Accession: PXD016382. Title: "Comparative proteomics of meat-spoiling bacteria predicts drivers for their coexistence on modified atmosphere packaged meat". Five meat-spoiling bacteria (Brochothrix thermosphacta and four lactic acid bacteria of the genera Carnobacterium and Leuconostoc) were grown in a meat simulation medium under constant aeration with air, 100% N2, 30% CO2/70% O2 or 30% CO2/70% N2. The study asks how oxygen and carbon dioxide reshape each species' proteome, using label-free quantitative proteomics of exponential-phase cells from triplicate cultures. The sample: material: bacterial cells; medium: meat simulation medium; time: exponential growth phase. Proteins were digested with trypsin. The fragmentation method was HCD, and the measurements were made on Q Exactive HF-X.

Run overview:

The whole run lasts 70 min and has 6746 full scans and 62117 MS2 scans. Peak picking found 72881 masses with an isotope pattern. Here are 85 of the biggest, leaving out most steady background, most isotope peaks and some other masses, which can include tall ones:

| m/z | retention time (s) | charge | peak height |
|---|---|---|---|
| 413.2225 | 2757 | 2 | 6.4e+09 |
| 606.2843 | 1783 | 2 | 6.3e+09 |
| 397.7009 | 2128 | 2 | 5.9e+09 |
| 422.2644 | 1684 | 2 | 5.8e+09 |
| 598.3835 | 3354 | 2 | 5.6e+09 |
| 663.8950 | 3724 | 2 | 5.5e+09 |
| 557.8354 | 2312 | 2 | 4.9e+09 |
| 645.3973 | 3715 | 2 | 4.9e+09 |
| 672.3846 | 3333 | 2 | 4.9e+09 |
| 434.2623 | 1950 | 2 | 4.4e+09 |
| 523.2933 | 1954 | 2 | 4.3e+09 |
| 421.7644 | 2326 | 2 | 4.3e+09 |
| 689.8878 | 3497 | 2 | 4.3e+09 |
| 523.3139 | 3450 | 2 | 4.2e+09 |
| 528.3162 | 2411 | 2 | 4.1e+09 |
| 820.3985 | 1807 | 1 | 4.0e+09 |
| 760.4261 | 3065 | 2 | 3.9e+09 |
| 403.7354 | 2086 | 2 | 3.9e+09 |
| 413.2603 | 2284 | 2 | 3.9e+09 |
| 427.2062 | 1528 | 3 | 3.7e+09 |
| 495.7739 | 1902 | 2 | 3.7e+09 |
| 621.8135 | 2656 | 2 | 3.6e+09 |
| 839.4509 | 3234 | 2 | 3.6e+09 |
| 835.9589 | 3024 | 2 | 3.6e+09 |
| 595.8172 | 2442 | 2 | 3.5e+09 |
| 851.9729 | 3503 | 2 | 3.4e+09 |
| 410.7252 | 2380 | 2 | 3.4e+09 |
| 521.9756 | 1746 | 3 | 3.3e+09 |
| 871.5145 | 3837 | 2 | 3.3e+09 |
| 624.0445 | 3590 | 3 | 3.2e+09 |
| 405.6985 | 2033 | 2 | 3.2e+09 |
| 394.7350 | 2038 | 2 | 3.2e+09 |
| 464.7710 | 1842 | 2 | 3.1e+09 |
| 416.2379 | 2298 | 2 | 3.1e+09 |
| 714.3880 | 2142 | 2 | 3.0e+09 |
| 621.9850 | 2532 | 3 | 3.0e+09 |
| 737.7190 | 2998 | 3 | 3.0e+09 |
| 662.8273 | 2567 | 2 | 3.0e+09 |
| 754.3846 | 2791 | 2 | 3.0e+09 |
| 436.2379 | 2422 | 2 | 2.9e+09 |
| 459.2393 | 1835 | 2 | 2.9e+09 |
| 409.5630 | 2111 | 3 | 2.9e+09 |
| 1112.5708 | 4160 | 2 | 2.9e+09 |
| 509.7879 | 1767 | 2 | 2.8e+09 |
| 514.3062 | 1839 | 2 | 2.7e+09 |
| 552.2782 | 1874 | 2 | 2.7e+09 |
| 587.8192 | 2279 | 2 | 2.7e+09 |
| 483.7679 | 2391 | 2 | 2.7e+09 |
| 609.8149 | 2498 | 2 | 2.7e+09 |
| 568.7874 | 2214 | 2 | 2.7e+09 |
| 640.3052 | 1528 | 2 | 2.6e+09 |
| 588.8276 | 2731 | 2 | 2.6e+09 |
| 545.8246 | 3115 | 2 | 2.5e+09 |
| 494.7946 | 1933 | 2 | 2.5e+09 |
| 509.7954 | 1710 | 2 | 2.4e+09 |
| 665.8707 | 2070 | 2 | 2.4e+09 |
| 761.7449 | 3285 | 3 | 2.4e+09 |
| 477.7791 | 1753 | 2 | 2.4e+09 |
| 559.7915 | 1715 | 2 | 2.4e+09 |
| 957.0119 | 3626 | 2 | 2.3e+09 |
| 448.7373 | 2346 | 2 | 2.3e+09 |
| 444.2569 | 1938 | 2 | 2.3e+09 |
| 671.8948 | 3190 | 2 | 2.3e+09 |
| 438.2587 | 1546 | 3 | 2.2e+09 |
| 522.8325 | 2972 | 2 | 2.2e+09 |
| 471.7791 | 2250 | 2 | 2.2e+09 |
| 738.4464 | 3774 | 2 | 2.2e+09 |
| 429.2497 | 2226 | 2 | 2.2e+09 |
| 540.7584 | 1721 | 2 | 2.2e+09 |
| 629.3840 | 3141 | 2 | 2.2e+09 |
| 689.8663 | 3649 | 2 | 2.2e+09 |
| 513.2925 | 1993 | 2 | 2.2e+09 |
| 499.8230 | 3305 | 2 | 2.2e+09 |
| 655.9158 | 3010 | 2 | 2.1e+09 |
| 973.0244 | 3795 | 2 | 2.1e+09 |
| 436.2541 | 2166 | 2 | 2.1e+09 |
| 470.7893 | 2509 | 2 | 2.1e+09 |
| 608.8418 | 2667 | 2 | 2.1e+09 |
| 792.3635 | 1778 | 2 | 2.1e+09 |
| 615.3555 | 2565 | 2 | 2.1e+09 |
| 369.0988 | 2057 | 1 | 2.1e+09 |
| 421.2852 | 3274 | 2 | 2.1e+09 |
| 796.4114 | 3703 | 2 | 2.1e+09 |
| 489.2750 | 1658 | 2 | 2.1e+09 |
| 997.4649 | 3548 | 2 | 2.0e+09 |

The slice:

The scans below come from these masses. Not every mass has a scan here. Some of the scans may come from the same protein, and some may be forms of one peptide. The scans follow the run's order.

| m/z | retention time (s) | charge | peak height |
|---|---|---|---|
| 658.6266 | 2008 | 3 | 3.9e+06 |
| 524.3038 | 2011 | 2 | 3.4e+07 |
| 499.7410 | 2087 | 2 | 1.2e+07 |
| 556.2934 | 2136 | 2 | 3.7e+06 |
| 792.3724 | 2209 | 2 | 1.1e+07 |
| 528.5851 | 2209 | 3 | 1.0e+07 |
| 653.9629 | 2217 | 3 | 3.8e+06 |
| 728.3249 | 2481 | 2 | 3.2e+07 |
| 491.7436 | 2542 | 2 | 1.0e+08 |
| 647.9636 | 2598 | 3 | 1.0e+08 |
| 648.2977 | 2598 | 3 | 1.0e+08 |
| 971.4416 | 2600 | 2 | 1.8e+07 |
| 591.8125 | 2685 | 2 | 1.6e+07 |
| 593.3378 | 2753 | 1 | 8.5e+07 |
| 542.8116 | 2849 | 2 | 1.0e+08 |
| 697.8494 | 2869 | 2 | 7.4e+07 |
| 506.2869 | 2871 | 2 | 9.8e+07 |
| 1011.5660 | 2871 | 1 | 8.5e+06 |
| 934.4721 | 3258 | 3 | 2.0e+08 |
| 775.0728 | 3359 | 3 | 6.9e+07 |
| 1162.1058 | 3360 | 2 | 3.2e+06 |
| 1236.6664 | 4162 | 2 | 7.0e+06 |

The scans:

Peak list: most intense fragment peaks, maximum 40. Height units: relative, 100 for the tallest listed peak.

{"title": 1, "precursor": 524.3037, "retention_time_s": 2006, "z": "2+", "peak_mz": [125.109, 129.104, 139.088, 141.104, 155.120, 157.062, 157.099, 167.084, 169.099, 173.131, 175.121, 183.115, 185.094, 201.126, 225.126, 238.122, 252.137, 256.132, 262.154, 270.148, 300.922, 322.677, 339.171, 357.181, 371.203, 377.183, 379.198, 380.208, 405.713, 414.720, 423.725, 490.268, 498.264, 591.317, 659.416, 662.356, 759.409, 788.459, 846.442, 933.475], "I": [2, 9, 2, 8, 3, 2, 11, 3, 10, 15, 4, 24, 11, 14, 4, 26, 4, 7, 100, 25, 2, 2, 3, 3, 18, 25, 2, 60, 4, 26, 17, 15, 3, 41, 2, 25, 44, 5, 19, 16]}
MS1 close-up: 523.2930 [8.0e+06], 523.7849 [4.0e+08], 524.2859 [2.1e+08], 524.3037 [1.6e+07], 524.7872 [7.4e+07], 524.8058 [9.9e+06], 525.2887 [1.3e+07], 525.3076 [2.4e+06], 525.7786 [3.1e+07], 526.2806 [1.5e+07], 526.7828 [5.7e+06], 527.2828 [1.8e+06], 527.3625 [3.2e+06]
Peptide: MKETLQLGK (0.70)
Source protein: Isoleucine--tRNA ligase (ileS, A0A7Z8CYC5), if the peptide is right
Fragment matches: 659.42: y6; 788.46: y7; 129.10: y1-H2O; 357.18: b6-H2O(2+)

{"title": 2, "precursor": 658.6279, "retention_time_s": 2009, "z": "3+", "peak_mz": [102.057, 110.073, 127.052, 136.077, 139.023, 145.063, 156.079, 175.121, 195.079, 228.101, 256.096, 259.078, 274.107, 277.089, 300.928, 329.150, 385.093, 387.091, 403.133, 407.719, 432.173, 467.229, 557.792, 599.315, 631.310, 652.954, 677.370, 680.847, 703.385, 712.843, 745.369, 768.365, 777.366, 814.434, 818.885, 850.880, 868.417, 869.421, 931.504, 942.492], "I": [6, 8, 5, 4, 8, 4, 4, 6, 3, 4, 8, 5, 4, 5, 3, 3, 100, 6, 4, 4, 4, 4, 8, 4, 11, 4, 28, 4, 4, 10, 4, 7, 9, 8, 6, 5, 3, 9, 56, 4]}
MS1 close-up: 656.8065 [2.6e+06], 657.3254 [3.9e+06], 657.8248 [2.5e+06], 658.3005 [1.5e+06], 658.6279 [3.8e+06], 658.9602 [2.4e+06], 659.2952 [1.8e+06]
Peptide: GSEM(+15.99)EYM(+15.99)TAQHPLYER (0.99)
Source protein: Isoleucine--tRNA ligase (ileS, A0A7Z8CYC5)
Fragment matches: 175.12: y1; 467.23: y3; 677.37: y5; 814.43: y6; 407.72: y6(2+); 942.49: y7; 557.79: y9(2+); 631.31: y10(2+); 712.84: y11(2+); 777.37: y12(2+); 850.88: y13(2+); 145.06: b2; 274.11: b3; 599.32: y10-CH4SO(2+); 680.85: y11-CH4SO(2+); 745.37: y12-CH4SO(2+); 768.37: y12-H2O(2+); 818.89: y13-CH4SO(2+); 127.05: b2-H2O; 256.10: b3-H2O; 403.13: b4-H2O; 652.95: prec-NH3(3+); 102.06: Imm-E; 110.07: Imm-H; 136.08: Imm-Y

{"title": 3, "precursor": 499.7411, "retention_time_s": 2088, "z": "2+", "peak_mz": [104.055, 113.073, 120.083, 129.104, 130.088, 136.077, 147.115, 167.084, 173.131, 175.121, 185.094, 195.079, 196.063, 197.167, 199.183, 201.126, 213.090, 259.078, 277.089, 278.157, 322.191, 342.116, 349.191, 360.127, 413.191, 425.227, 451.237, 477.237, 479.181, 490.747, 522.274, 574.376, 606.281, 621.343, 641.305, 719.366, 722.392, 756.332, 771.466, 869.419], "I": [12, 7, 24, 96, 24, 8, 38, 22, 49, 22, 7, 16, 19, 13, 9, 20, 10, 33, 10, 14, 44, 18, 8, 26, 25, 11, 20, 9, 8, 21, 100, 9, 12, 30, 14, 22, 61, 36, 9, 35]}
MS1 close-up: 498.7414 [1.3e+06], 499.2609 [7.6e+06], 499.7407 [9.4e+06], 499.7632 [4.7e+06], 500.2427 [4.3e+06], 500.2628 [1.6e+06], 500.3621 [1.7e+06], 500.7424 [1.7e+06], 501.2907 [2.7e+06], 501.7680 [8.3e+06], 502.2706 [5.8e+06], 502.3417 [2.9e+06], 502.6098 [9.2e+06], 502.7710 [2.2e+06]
Peptide: EM(+15.99)TVAEFR (0.99)
Source protein: Isoleucine--tRNA ligase (ileS, A0A7Z8CYC5)
Fragment matches: 175.12: y1; 322.19: y2; 451.24: y3; 522.27: y4; 621.34: y5; 722.39: y6; 277.09: b2; 213.09: b2-CH4SO; 259.08: b2-H2O; 360.13: b3-H2O; 173.13: internal TV-CO; 201.13: internal TV; 104.06: Imm-M; 120.08: Imm-F
Another precursor seems to contribute: KLDSEFMK (2+, m/z 499.26): 147.12: y1; 278.16: y2; 425.23: y3; 641.31: y5; 756.33: y6; 869.42: y7

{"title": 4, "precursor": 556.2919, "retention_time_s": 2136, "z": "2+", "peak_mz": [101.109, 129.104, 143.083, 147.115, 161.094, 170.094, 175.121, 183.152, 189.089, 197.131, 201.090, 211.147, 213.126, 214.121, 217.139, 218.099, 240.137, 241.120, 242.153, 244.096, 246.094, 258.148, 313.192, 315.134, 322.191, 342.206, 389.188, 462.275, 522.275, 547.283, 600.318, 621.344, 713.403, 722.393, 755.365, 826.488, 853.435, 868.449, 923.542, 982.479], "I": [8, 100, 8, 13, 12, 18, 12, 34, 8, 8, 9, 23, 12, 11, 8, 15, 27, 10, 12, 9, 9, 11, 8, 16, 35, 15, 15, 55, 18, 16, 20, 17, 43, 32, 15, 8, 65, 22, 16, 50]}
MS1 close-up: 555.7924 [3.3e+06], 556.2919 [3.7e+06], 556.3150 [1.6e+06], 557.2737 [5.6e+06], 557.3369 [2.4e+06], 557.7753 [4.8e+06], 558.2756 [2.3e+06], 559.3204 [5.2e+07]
Peptide: KEMTVAEFR isolated at M+1 (0.99)
Source protein: Isoleucine--tRNA ligase (ileS, A0A7Z8CYC5)
Fragment matches: 175.12: y1; 322.19: y2; 522.28: y4; 621.34: y5; 722.39: y6; 853.44: y7; 982.48: y8; 258.15: b2; 389.19: b3; 240.14: b2-H2O; 241.12: b2-NH3; 101.11: a1; 547.28: prec-NH3(2+)

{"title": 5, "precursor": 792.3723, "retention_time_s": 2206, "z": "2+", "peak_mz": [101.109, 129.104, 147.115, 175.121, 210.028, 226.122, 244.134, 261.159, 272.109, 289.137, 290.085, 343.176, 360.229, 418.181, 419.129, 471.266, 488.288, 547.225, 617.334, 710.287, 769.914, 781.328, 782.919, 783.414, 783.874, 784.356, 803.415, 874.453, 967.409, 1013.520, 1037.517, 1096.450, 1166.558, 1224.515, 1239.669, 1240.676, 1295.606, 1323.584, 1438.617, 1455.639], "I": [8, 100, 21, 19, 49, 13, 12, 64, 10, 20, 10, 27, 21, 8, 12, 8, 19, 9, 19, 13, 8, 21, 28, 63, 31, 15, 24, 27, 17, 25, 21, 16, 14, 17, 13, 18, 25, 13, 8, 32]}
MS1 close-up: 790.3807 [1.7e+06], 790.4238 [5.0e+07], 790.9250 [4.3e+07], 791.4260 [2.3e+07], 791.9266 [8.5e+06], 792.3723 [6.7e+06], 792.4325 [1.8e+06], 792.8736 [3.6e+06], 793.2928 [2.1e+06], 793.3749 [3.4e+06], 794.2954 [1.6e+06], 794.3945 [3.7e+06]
Peptide: KC(+57.02)EEYAWEQVNK (0.99)
Source protein: Isoleucine--tRNA ligase (ileS, A0A7Z8CYC5)
Fragment matches: 147.12: y1; 261.16: y2; 360.23: y3; 488.29: y4; 617.33: y5; 803.42: y6; 874.45: y7; 1037.52: y8; 1166.56: y9; 1295.61: y10; 1455.64: y11; 289.14: b2; 418.18: b3; 547.23: b4; 710.29: b5; 781.33: b6; 967.41: b7; 1096.45: b8; 1224.52: b9; 1323.58: b10; 129.10: y1-H2O; 244.13: y2-NH3; 471.27: y4-NH3; 1438.62: y11-NH3; 272.11: b2-NH3; 101.11: a1; 290.09: internal C(+57.02)E; 419.13: internal C(+57.02)EE

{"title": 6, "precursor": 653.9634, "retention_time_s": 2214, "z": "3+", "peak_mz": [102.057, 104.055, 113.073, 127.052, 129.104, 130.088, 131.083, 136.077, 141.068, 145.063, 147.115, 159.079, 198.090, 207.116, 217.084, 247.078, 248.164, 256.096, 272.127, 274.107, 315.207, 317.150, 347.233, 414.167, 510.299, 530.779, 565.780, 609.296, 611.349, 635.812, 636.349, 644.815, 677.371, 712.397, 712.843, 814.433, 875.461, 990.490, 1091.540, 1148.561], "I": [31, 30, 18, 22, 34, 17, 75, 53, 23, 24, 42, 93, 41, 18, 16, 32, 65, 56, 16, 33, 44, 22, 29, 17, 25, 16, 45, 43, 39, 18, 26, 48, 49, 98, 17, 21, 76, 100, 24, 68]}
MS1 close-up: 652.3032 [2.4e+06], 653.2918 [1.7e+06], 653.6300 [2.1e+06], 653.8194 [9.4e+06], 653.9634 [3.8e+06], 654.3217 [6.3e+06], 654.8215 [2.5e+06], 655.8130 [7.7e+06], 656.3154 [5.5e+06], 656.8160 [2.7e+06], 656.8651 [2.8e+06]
Peptide: GSEMEYM(+15.99)TAQHPLYER isolated at M+2 (0.90)
Source protein: Isoleucine--tRNA ligase (ileS, A0A7Z8CYC5)
Fragment matches: 677.37: y5; 814.43: y6; 712.84: y11(2+); 145.06: b2; 274.11: b3; 127.05: b2-H2O; 256.10: b3-H2O; 102.06: Imm-E; 104.06: Imm-M; 136.08: Imm-Y

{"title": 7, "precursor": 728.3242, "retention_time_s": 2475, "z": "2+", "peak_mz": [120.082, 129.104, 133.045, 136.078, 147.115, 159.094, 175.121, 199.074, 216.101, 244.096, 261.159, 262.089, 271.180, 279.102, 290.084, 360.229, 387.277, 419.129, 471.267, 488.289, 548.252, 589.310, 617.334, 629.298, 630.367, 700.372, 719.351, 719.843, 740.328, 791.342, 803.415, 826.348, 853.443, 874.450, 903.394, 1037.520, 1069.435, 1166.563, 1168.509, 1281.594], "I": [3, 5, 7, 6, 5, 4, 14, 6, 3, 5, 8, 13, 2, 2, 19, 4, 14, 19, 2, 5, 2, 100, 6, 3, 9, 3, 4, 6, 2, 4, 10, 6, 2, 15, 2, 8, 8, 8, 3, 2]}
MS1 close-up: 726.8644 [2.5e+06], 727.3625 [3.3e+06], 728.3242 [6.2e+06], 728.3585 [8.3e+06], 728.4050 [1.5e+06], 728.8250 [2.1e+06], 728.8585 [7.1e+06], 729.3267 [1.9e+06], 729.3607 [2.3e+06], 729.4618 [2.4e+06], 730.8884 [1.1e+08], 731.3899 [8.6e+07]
Against scan 5, this peptide measures about 128.10 Da lighter. The peaks in common include that scan's y2, y3, y4, y5, y6, y7, y8 and y9. Moved by the same mass: scan 5's b3 to 290.08 (b2 here), b4 to 419.13 (b3 here).
Peptide: C(+57.02)EEYAWEQVNK (0.99)
Source protein: Isoleucine--tRNA ligase (ileS, A0A7Z8CYC5)
Fragment matches: 147.12: y1; 261.16: y2; 360.23: y3; 488.29: y4; 617.33: y5; 803.42: y6; 874.45: y7; 1037.52: y8; 1166.56: y9; 290.08: b2; 419.13: b3; 129.10: y1-H2O; 471.27: y4-NH3; 133.05: a1; 262.09: a2; 136.08: Imm-Y; 159.09: Imm-W
Another precursor seems to contribute: YDFREDQDVIR (2+, m/z 728.36): 175.12: y1; 279.10: b2; 387.28: y3; 630.37: y5; 826.35: b6; 1069.44: b8; 1168.51: b9; 1281.59: b10

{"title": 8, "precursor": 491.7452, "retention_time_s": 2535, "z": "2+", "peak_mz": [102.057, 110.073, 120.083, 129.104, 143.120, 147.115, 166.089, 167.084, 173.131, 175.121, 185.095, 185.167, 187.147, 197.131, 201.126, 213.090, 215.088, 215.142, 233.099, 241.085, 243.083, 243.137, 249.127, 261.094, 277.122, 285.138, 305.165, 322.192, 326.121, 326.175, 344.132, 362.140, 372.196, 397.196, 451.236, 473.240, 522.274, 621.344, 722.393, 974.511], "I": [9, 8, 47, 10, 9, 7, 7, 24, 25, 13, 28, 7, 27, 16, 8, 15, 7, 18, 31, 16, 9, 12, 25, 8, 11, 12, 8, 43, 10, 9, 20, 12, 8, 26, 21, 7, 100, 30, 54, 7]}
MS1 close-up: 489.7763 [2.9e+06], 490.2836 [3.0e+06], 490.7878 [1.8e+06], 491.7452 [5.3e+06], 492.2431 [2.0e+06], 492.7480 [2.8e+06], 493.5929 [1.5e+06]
Against scan 3, the neutral mass is about 15.99 Da lighter. The peaks in common include scan 3's y1, y2, y3, y4, y5 and y6. Shifted by that mass: scan 3's b2 to 261.09.
Peptide: EMTVAEFR (0.99)
Source protein: Isoleucine--tRNA ligase (ileS, A0A7Z8CYC5)
Fragment matches: 175.12: y1; 322.19: y2; 451.24: y3; 522.27: y4; 621.34: y5; 722.39: y6; 261.09: b2; 362.14: b3; 305.17: y2-NH3; 243.08: b2-H2O; 344.13: b3-H2O; 102.06: a1; 233.10: a2; 173.13: internal TV-CO; 201.13: internal TV; 249.13: internal EF-CO; 277.12: internal EF; 120.08: Imm-F

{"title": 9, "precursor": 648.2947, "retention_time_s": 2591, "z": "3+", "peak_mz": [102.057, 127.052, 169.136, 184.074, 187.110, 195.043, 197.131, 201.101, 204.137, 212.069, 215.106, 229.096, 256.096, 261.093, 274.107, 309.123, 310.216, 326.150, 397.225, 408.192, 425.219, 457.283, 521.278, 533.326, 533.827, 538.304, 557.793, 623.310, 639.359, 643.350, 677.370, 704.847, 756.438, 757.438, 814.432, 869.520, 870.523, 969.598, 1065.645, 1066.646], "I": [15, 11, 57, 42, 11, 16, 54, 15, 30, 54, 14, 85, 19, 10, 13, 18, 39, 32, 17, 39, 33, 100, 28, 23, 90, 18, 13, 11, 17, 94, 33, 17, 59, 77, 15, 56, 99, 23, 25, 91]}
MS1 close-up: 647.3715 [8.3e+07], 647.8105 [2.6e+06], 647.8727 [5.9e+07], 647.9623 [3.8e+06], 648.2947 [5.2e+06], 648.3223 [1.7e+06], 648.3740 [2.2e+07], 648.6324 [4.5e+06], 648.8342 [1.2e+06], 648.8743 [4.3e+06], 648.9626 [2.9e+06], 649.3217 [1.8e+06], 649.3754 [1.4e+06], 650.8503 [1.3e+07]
Peptide: GSEMEYMTAQHPLYER isolated at M+1 (0.90)
Source protein: Isoleucine--tRNA ligase (ileS, A0A7Z8CYC5)
Fragment matches: 677.37: y5; 814.43: y6; 557.79: y9(2+); 623.31: y10(2+); 704.85: y11(2+); 274.11: b3; 127.05: b2-H2O; 256.10: b3-H2O; 102.06: Imm-E

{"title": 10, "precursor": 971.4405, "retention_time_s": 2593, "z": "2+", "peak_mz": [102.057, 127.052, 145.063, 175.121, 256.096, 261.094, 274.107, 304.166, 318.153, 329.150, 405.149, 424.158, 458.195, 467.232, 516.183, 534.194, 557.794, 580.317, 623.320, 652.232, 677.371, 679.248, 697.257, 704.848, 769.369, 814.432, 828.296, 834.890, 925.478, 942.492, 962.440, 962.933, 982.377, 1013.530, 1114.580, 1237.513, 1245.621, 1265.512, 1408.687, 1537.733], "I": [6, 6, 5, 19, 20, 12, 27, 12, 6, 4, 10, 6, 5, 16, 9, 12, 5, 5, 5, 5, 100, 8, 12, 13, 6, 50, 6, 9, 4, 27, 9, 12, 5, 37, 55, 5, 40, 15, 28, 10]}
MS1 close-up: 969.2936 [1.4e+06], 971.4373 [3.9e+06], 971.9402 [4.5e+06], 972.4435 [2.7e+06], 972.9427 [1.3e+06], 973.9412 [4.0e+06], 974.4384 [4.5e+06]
Relative to scan 2, this peptide measures about 32.00 Da lighter. Recurring here: scan 2's b2, b3, y1, y3, y5, y6, y7 and y9(2+). Moved by the same mass, divided by the ion's charge: scan 2's y13(2+) to 834.89.
Peptide: GSEMEYMTAQHPLYER (0.99)
Source protein: Isoleucine--tRNA ligase (ileS, A0A7Z8CYC5)
Fragment matches: 175.12: y1; 304.17: y2; 467.23: y3; 580.32: y4; 677.37: y5; 814.43: y6; 942.49: y7; 1013.53: y8; 1114.58: y9; 557.79: y9(2+); 1245.62: y10; 623.32: y10(2+); 1408.69: y11; 704.85: y11(2+); 1537.73: y12; 769.37: y12(2+); 834.89: y13(2+); 145.06: b2; 274.11: b3; 405.15: b4; 534.19: b5; 697.26: b6; 828.30: b7; 1265.51: b11; 127.05: b2-H2O; 256.10: b3-H2O; 516.18: b5-H2O; 679.25: b6-H2O; 982.38: b9-H2O; 1237.51: a11; 962.44: prec-H2O(2+); 962.93: prec-NH3(2+); 261.09: internal EM; 424.16: internal MEY; 102.06: Imm-E

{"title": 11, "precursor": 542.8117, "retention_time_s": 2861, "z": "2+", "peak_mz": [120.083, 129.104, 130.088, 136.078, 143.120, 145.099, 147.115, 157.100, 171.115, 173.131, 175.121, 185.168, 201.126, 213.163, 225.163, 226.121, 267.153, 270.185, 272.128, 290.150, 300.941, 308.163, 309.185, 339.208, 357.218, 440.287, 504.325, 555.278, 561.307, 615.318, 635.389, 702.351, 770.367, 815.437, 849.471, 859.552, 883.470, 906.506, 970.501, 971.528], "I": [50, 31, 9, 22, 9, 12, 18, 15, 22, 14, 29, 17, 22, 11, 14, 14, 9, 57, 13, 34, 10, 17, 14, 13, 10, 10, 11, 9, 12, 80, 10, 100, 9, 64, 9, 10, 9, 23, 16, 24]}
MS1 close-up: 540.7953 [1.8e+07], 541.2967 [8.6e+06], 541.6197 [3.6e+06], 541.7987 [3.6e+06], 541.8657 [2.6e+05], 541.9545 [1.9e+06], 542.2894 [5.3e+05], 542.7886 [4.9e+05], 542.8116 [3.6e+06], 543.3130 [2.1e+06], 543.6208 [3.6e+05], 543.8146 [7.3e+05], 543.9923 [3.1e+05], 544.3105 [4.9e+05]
Peptide: LGVLSPIDDR (0.99)
Source protein: Isoleucine--tRNA ligase (ileS, A0A7Z8CYC5)
Fragment matches: 175.12: y1; 290.15: y2; 615.32: y5; 308.16: y5(2+); 702.35: y6; 815.44: y7; 971.53: y9; 171.12: b2; 270.19: b3; 143.12: a2; 129.10: internal GV-CO; 157.10: internal GV; 173.13: internal LS-CO; 185.17: internal VL-CO; 201.13: internal LS; 213.16: internal VL; 357.22: internal GVLS

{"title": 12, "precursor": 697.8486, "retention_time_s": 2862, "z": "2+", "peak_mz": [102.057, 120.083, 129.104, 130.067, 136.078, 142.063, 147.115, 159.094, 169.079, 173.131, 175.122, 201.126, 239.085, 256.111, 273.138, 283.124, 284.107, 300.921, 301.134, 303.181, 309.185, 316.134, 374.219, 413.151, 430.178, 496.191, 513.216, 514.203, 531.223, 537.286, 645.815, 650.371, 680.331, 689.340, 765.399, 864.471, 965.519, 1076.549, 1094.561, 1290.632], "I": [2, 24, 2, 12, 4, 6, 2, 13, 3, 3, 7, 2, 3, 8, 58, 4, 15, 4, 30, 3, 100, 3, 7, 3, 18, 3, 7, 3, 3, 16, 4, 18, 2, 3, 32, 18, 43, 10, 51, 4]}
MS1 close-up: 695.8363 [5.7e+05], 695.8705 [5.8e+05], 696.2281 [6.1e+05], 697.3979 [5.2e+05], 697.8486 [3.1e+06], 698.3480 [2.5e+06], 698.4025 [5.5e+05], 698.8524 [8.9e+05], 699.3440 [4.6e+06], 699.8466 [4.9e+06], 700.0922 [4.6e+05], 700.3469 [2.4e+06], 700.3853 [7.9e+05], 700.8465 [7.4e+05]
Peptide: NWETVDIYAQR (0.99)
Source protein: Isoleucine--tRNA ligase (ileS, A0A7Z8CYC5)
Fragment matches: 175.12: y1; 303.18: y2; 374.22: y3; 537.29: y4; 650.37: y5; 765.40: y6; 864.47: y7; 965.52: y8; 1094.56: y9; 301.13: b2; 430.18: b3; 531.22: b4; 1076.55: y9-H2O; 283.12: b2-H2O; 284.11: b2-NH3; 413.15: b3-NH3; 513.22: b4-H2O; 514.20: b4-NH3; 273.14: a2; 689.34: prec-NH3(2+); 173.13: internal TV-CO; 201.13: internal TV; 316.13: internal WE; 102.06: Imm-E; 136.08: Imm-Y; 159.09: Imm-W

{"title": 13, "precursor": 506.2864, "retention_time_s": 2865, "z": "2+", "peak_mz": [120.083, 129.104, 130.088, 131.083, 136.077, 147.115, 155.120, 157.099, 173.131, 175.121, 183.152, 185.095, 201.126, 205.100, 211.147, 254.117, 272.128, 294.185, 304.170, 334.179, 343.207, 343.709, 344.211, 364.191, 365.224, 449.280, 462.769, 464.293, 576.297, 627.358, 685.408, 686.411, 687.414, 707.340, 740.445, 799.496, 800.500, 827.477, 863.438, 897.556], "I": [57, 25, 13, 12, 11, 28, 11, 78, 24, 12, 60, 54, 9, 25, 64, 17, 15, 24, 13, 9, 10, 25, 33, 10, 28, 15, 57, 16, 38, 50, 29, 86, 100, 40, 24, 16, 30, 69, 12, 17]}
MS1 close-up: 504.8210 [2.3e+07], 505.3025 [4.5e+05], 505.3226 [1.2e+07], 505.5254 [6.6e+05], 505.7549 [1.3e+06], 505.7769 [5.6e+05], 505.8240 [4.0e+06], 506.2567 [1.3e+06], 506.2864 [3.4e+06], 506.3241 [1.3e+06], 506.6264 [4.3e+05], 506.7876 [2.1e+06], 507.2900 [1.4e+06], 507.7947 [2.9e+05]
Peptide: SPSIYVAFK (0.99)
Source protein: Isoleucine--tRNA ligase (ileS, A0A7Z8CYC5)
Fragment matches: 147.12: y1; 294.19: y2; 365.22: y3; 464.29: y4; 627.36: y5; 740.45: y6; 827.48: y7; 462.77: y8(2+); 185.10: b2; 272.13: b3; 129.10: y1-H2O; 130.09: y1-NH3; 254.12: b3-H2O; 157.10: a2; 173.13: internal SI-CO; 201.13: internal SI; 334.18: internal YVA; 364.19: internal SIY; 120.08: Imm-F; 136.08: Imm-Y

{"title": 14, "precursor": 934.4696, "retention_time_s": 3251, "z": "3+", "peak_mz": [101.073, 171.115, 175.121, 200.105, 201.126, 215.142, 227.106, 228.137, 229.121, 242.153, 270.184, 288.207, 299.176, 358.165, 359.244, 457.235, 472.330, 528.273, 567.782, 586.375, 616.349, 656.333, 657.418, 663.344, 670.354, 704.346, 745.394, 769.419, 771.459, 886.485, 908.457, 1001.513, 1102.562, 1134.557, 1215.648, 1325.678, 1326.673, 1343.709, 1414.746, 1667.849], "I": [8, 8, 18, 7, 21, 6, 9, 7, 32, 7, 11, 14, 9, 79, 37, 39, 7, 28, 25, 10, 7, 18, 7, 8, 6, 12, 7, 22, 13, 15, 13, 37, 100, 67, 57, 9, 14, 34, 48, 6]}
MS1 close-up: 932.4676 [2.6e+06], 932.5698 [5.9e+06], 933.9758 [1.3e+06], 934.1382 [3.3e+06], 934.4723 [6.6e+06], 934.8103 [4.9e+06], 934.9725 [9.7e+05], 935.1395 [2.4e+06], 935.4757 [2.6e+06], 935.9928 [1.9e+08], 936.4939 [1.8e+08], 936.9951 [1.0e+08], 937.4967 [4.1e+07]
Peptide: LGVAGEWDHPYVTLQPEYEEAQIR isolated at M+1 (0.85)
Source protein: Isoleucine--tRNA ligase (ileS, A0A7Z8CYC5)
Fragment matches: 175.12: y1; 288.21: y2; 616.35: y5; 745.39: y6; 908.46: y7; 1134.56: y9; 567.78: y9(2+); 171.12: b2; 270.18: b3; 704.35: b13-H2O(2+); 228.14: internal GVA; 101.07: Imm-Q

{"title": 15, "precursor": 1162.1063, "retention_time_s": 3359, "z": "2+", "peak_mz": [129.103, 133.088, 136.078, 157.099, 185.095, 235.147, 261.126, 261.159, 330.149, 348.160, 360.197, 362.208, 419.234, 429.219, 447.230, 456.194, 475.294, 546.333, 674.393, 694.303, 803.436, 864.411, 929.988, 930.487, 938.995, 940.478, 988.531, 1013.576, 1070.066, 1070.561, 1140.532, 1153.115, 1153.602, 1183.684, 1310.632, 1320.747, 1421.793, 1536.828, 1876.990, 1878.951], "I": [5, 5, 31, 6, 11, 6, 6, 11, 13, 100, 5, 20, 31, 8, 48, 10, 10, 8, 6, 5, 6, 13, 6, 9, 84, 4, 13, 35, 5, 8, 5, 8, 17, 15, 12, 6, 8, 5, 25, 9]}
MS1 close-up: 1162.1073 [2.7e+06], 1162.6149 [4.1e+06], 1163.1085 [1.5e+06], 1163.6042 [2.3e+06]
Peptide: SPYVPGWDTHGLPIEQALTNK (0.99)
Source protein: Isoleucine--tRNA ligase (ileS, A0A7Z8CYC5)
Fragment matches: 261.16: y2; 362.21: y3; 475.29: y4; 546.33: y5; 674.39: y6; 803.44: y7; 1013.58: y9; 1183.68: y11; 1320.75: y12; 1421.79: y13; 1536.83: y14; 1876.99: y17; 939.00: y17(2+); 988.53: y18(2+); 1070.07: y19(2+); 185.10: b2; 348.16: b3; 447.23: b4; 1140.53: b10; 1310.63: b12; 129.10: y1-H2O; 929.99: y17-H2O(2+); 930.49: y17-NH3(2+); 330.15: b3-H2O; 429.22: b4-H2O; 157.10: a2; 419.23: a4; 1153.60: prec-NH3(2+); 261.13: internal PY; 360.20: internal PYV; 456.19: internal PGWD; 694.30: internal PGWDTH; 136.08: Imm-Y; 1070.56: y19(2+) M+1

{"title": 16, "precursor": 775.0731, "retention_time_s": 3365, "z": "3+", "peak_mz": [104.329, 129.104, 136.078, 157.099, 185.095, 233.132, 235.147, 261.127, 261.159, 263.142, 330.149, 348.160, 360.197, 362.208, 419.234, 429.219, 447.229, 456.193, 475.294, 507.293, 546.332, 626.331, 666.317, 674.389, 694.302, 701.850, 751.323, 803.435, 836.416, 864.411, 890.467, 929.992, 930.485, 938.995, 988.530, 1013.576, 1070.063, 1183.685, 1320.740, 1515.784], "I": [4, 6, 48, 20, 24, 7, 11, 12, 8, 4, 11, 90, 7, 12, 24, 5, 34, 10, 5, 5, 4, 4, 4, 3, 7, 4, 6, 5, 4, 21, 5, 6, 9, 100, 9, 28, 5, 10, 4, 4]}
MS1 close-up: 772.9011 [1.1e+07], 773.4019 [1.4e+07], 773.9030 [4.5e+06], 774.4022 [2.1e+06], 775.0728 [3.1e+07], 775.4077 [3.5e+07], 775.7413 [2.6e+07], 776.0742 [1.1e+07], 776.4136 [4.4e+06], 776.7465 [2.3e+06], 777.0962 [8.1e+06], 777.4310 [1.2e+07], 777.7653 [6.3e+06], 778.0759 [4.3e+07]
The same neutral mass as scan 15, at another charge and at about the same time. The peaks in common include scan 15's y6, y7, y9, y11, y12, y17(2+), y18(2+) and y19(2+).
Peptide: SPYVPGWDTHGLPIEQALTNK (0.99)
Source protein: Isoleucine--tRNA ligase (ileS, A0A7Z8CYC5)
Fragment matches: 261.16: y2; 362.21: y3; 475.29: y4; 546.33: y5; 674.39: y6; 803.44: y7; 1013.58: y9; 507.29: y9(2+); 1183.69: y11; 1320.74: y12; 890.47: y16(2+); 939.00: y17(2+); 988.53: y18(2+); 1070.06: y19(2+); 185.10: b2; 348.16: b3; 447.23: b4; 129.10: y1-H2O; 929.99: y17-H2O(2+); 930.49: y17-NH3(2+); 330.15: b3-H2O; 429.22: b4-H2O; 157.10: a2; 419.23: a4; 233.13: internal PY-CO; 235.15: internal YV-CO; 261.13: internal PY; 263.14: internal YV; 360.20: internal PYV; 456.19: internal PGWD; 694.30: internal PGWDTH; 136.08: Imm-Y

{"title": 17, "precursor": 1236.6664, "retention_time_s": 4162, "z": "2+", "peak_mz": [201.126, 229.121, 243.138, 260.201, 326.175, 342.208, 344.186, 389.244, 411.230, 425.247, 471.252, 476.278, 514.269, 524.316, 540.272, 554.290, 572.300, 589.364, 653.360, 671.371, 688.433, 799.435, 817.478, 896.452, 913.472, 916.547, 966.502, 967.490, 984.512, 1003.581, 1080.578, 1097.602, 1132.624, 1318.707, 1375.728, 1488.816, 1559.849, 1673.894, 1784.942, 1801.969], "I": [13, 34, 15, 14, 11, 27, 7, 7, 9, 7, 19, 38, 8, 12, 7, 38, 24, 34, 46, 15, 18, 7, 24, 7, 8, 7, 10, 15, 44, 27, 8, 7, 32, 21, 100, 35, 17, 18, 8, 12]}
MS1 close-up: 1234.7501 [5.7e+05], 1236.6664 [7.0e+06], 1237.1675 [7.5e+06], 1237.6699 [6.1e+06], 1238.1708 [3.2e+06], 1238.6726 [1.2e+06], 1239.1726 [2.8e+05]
Peptide: DLLETVQNAIGWESVEVLSELK (0.99)
Source protein: Isoleucine--tRNA ligase (ileS, A0A7Z8CYC5)
Fragment matches: 260.20: y2; 389.24: y3; 476.28: y4; 589.36: y5; 688.43: y6; 817.48: y7; 916.55: y8; 1003.58: y9; 1132.62: y10; 1318.71: y11; 1375.73: y12; 1488.82: y13; 1559.85: y14; 1673.89: y15; 1801.97: y16; 229.12: b2; 342.21: b3; 471.25: b4; 572.30: b5; 671.37: b6; 799.44: b7; 913.47: b8; 984.51: b9; 1097.60: b10; 1784.94: y16-NH3; 554.29: b5-H2O; 653.36: b6-H2O; 896.45: b8-NH3; 966.50: b9-H2O; 967.49: b9-NH3; 1080.58: b10-NH3; 201.13: a2; 243.14: internal LE; 326.18: internal LET-H2O; 344.19: internal LET

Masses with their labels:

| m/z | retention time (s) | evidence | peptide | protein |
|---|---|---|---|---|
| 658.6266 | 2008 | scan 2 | GSEM(+15.99)EYM(+15.99)TAQHPLYER | ileS |
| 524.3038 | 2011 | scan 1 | MKETLQLGK (uncertain) | ileS, if the peptide is right |
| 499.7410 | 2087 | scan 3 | EM(+15.99)TVAEFR | ileS |
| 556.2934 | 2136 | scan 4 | KEMTVAEFR isolated at M+1 | ileS |
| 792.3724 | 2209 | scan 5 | KC(+57.02)EEYAWEQVNK | ileS |
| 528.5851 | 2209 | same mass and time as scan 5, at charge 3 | KC(+57.02)EEYAWEQVNK | ileS |
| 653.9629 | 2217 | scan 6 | GSEMEYM(+15.99)TAQHPLYER isolated at M+2 | ileS |
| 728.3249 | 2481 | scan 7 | C(+57.02)EEYAWEQVNK | ileS |
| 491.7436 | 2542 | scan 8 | EMTVAEFR | ileS |
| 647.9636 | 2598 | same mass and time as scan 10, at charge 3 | GSEMEYMTAQHPLYER | ileS |
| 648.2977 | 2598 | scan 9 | GSEMEYMTAQHPLYER isolated at M+1 | ileS |
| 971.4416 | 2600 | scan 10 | GSEMEYMTAQHPLYER | ileS |
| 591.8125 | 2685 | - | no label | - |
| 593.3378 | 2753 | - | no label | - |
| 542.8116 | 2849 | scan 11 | LGVLSPIDDR | ileS |
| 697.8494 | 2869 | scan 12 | NWETVDIYAQR | ileS |
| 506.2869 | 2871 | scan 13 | SPSIYVAFK | ileS |
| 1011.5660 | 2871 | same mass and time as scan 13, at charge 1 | SPSIYVAFK | ileS |
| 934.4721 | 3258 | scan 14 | LGVAGEWDHPYVTLQPEYEEAQIR isolated at M+1 | ileS |
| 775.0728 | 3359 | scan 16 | SPYVPGWDTHGLPIEQALTNK | ileS |
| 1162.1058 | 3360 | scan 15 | SPYVPGWDTHGLPIEQALTNK | ileS |
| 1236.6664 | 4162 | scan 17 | DLLETVQNAIGWESVEVLSELK | ileS |

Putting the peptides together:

- Scans 2, 3, 4, 5, 6, 7, 8, 9, 10, 11, 12, 13, 14, 15, 16 and 17: 11 peptides of Isoleucine--tRNA ligase (ileS, A0A7Z8CYC5). These scans cover residues 30-40, 88-108, 113-121, 123-134, 142-165, 205-213, 266-303 and 341-350 of its 928 residues. Scan 1 may belong here too.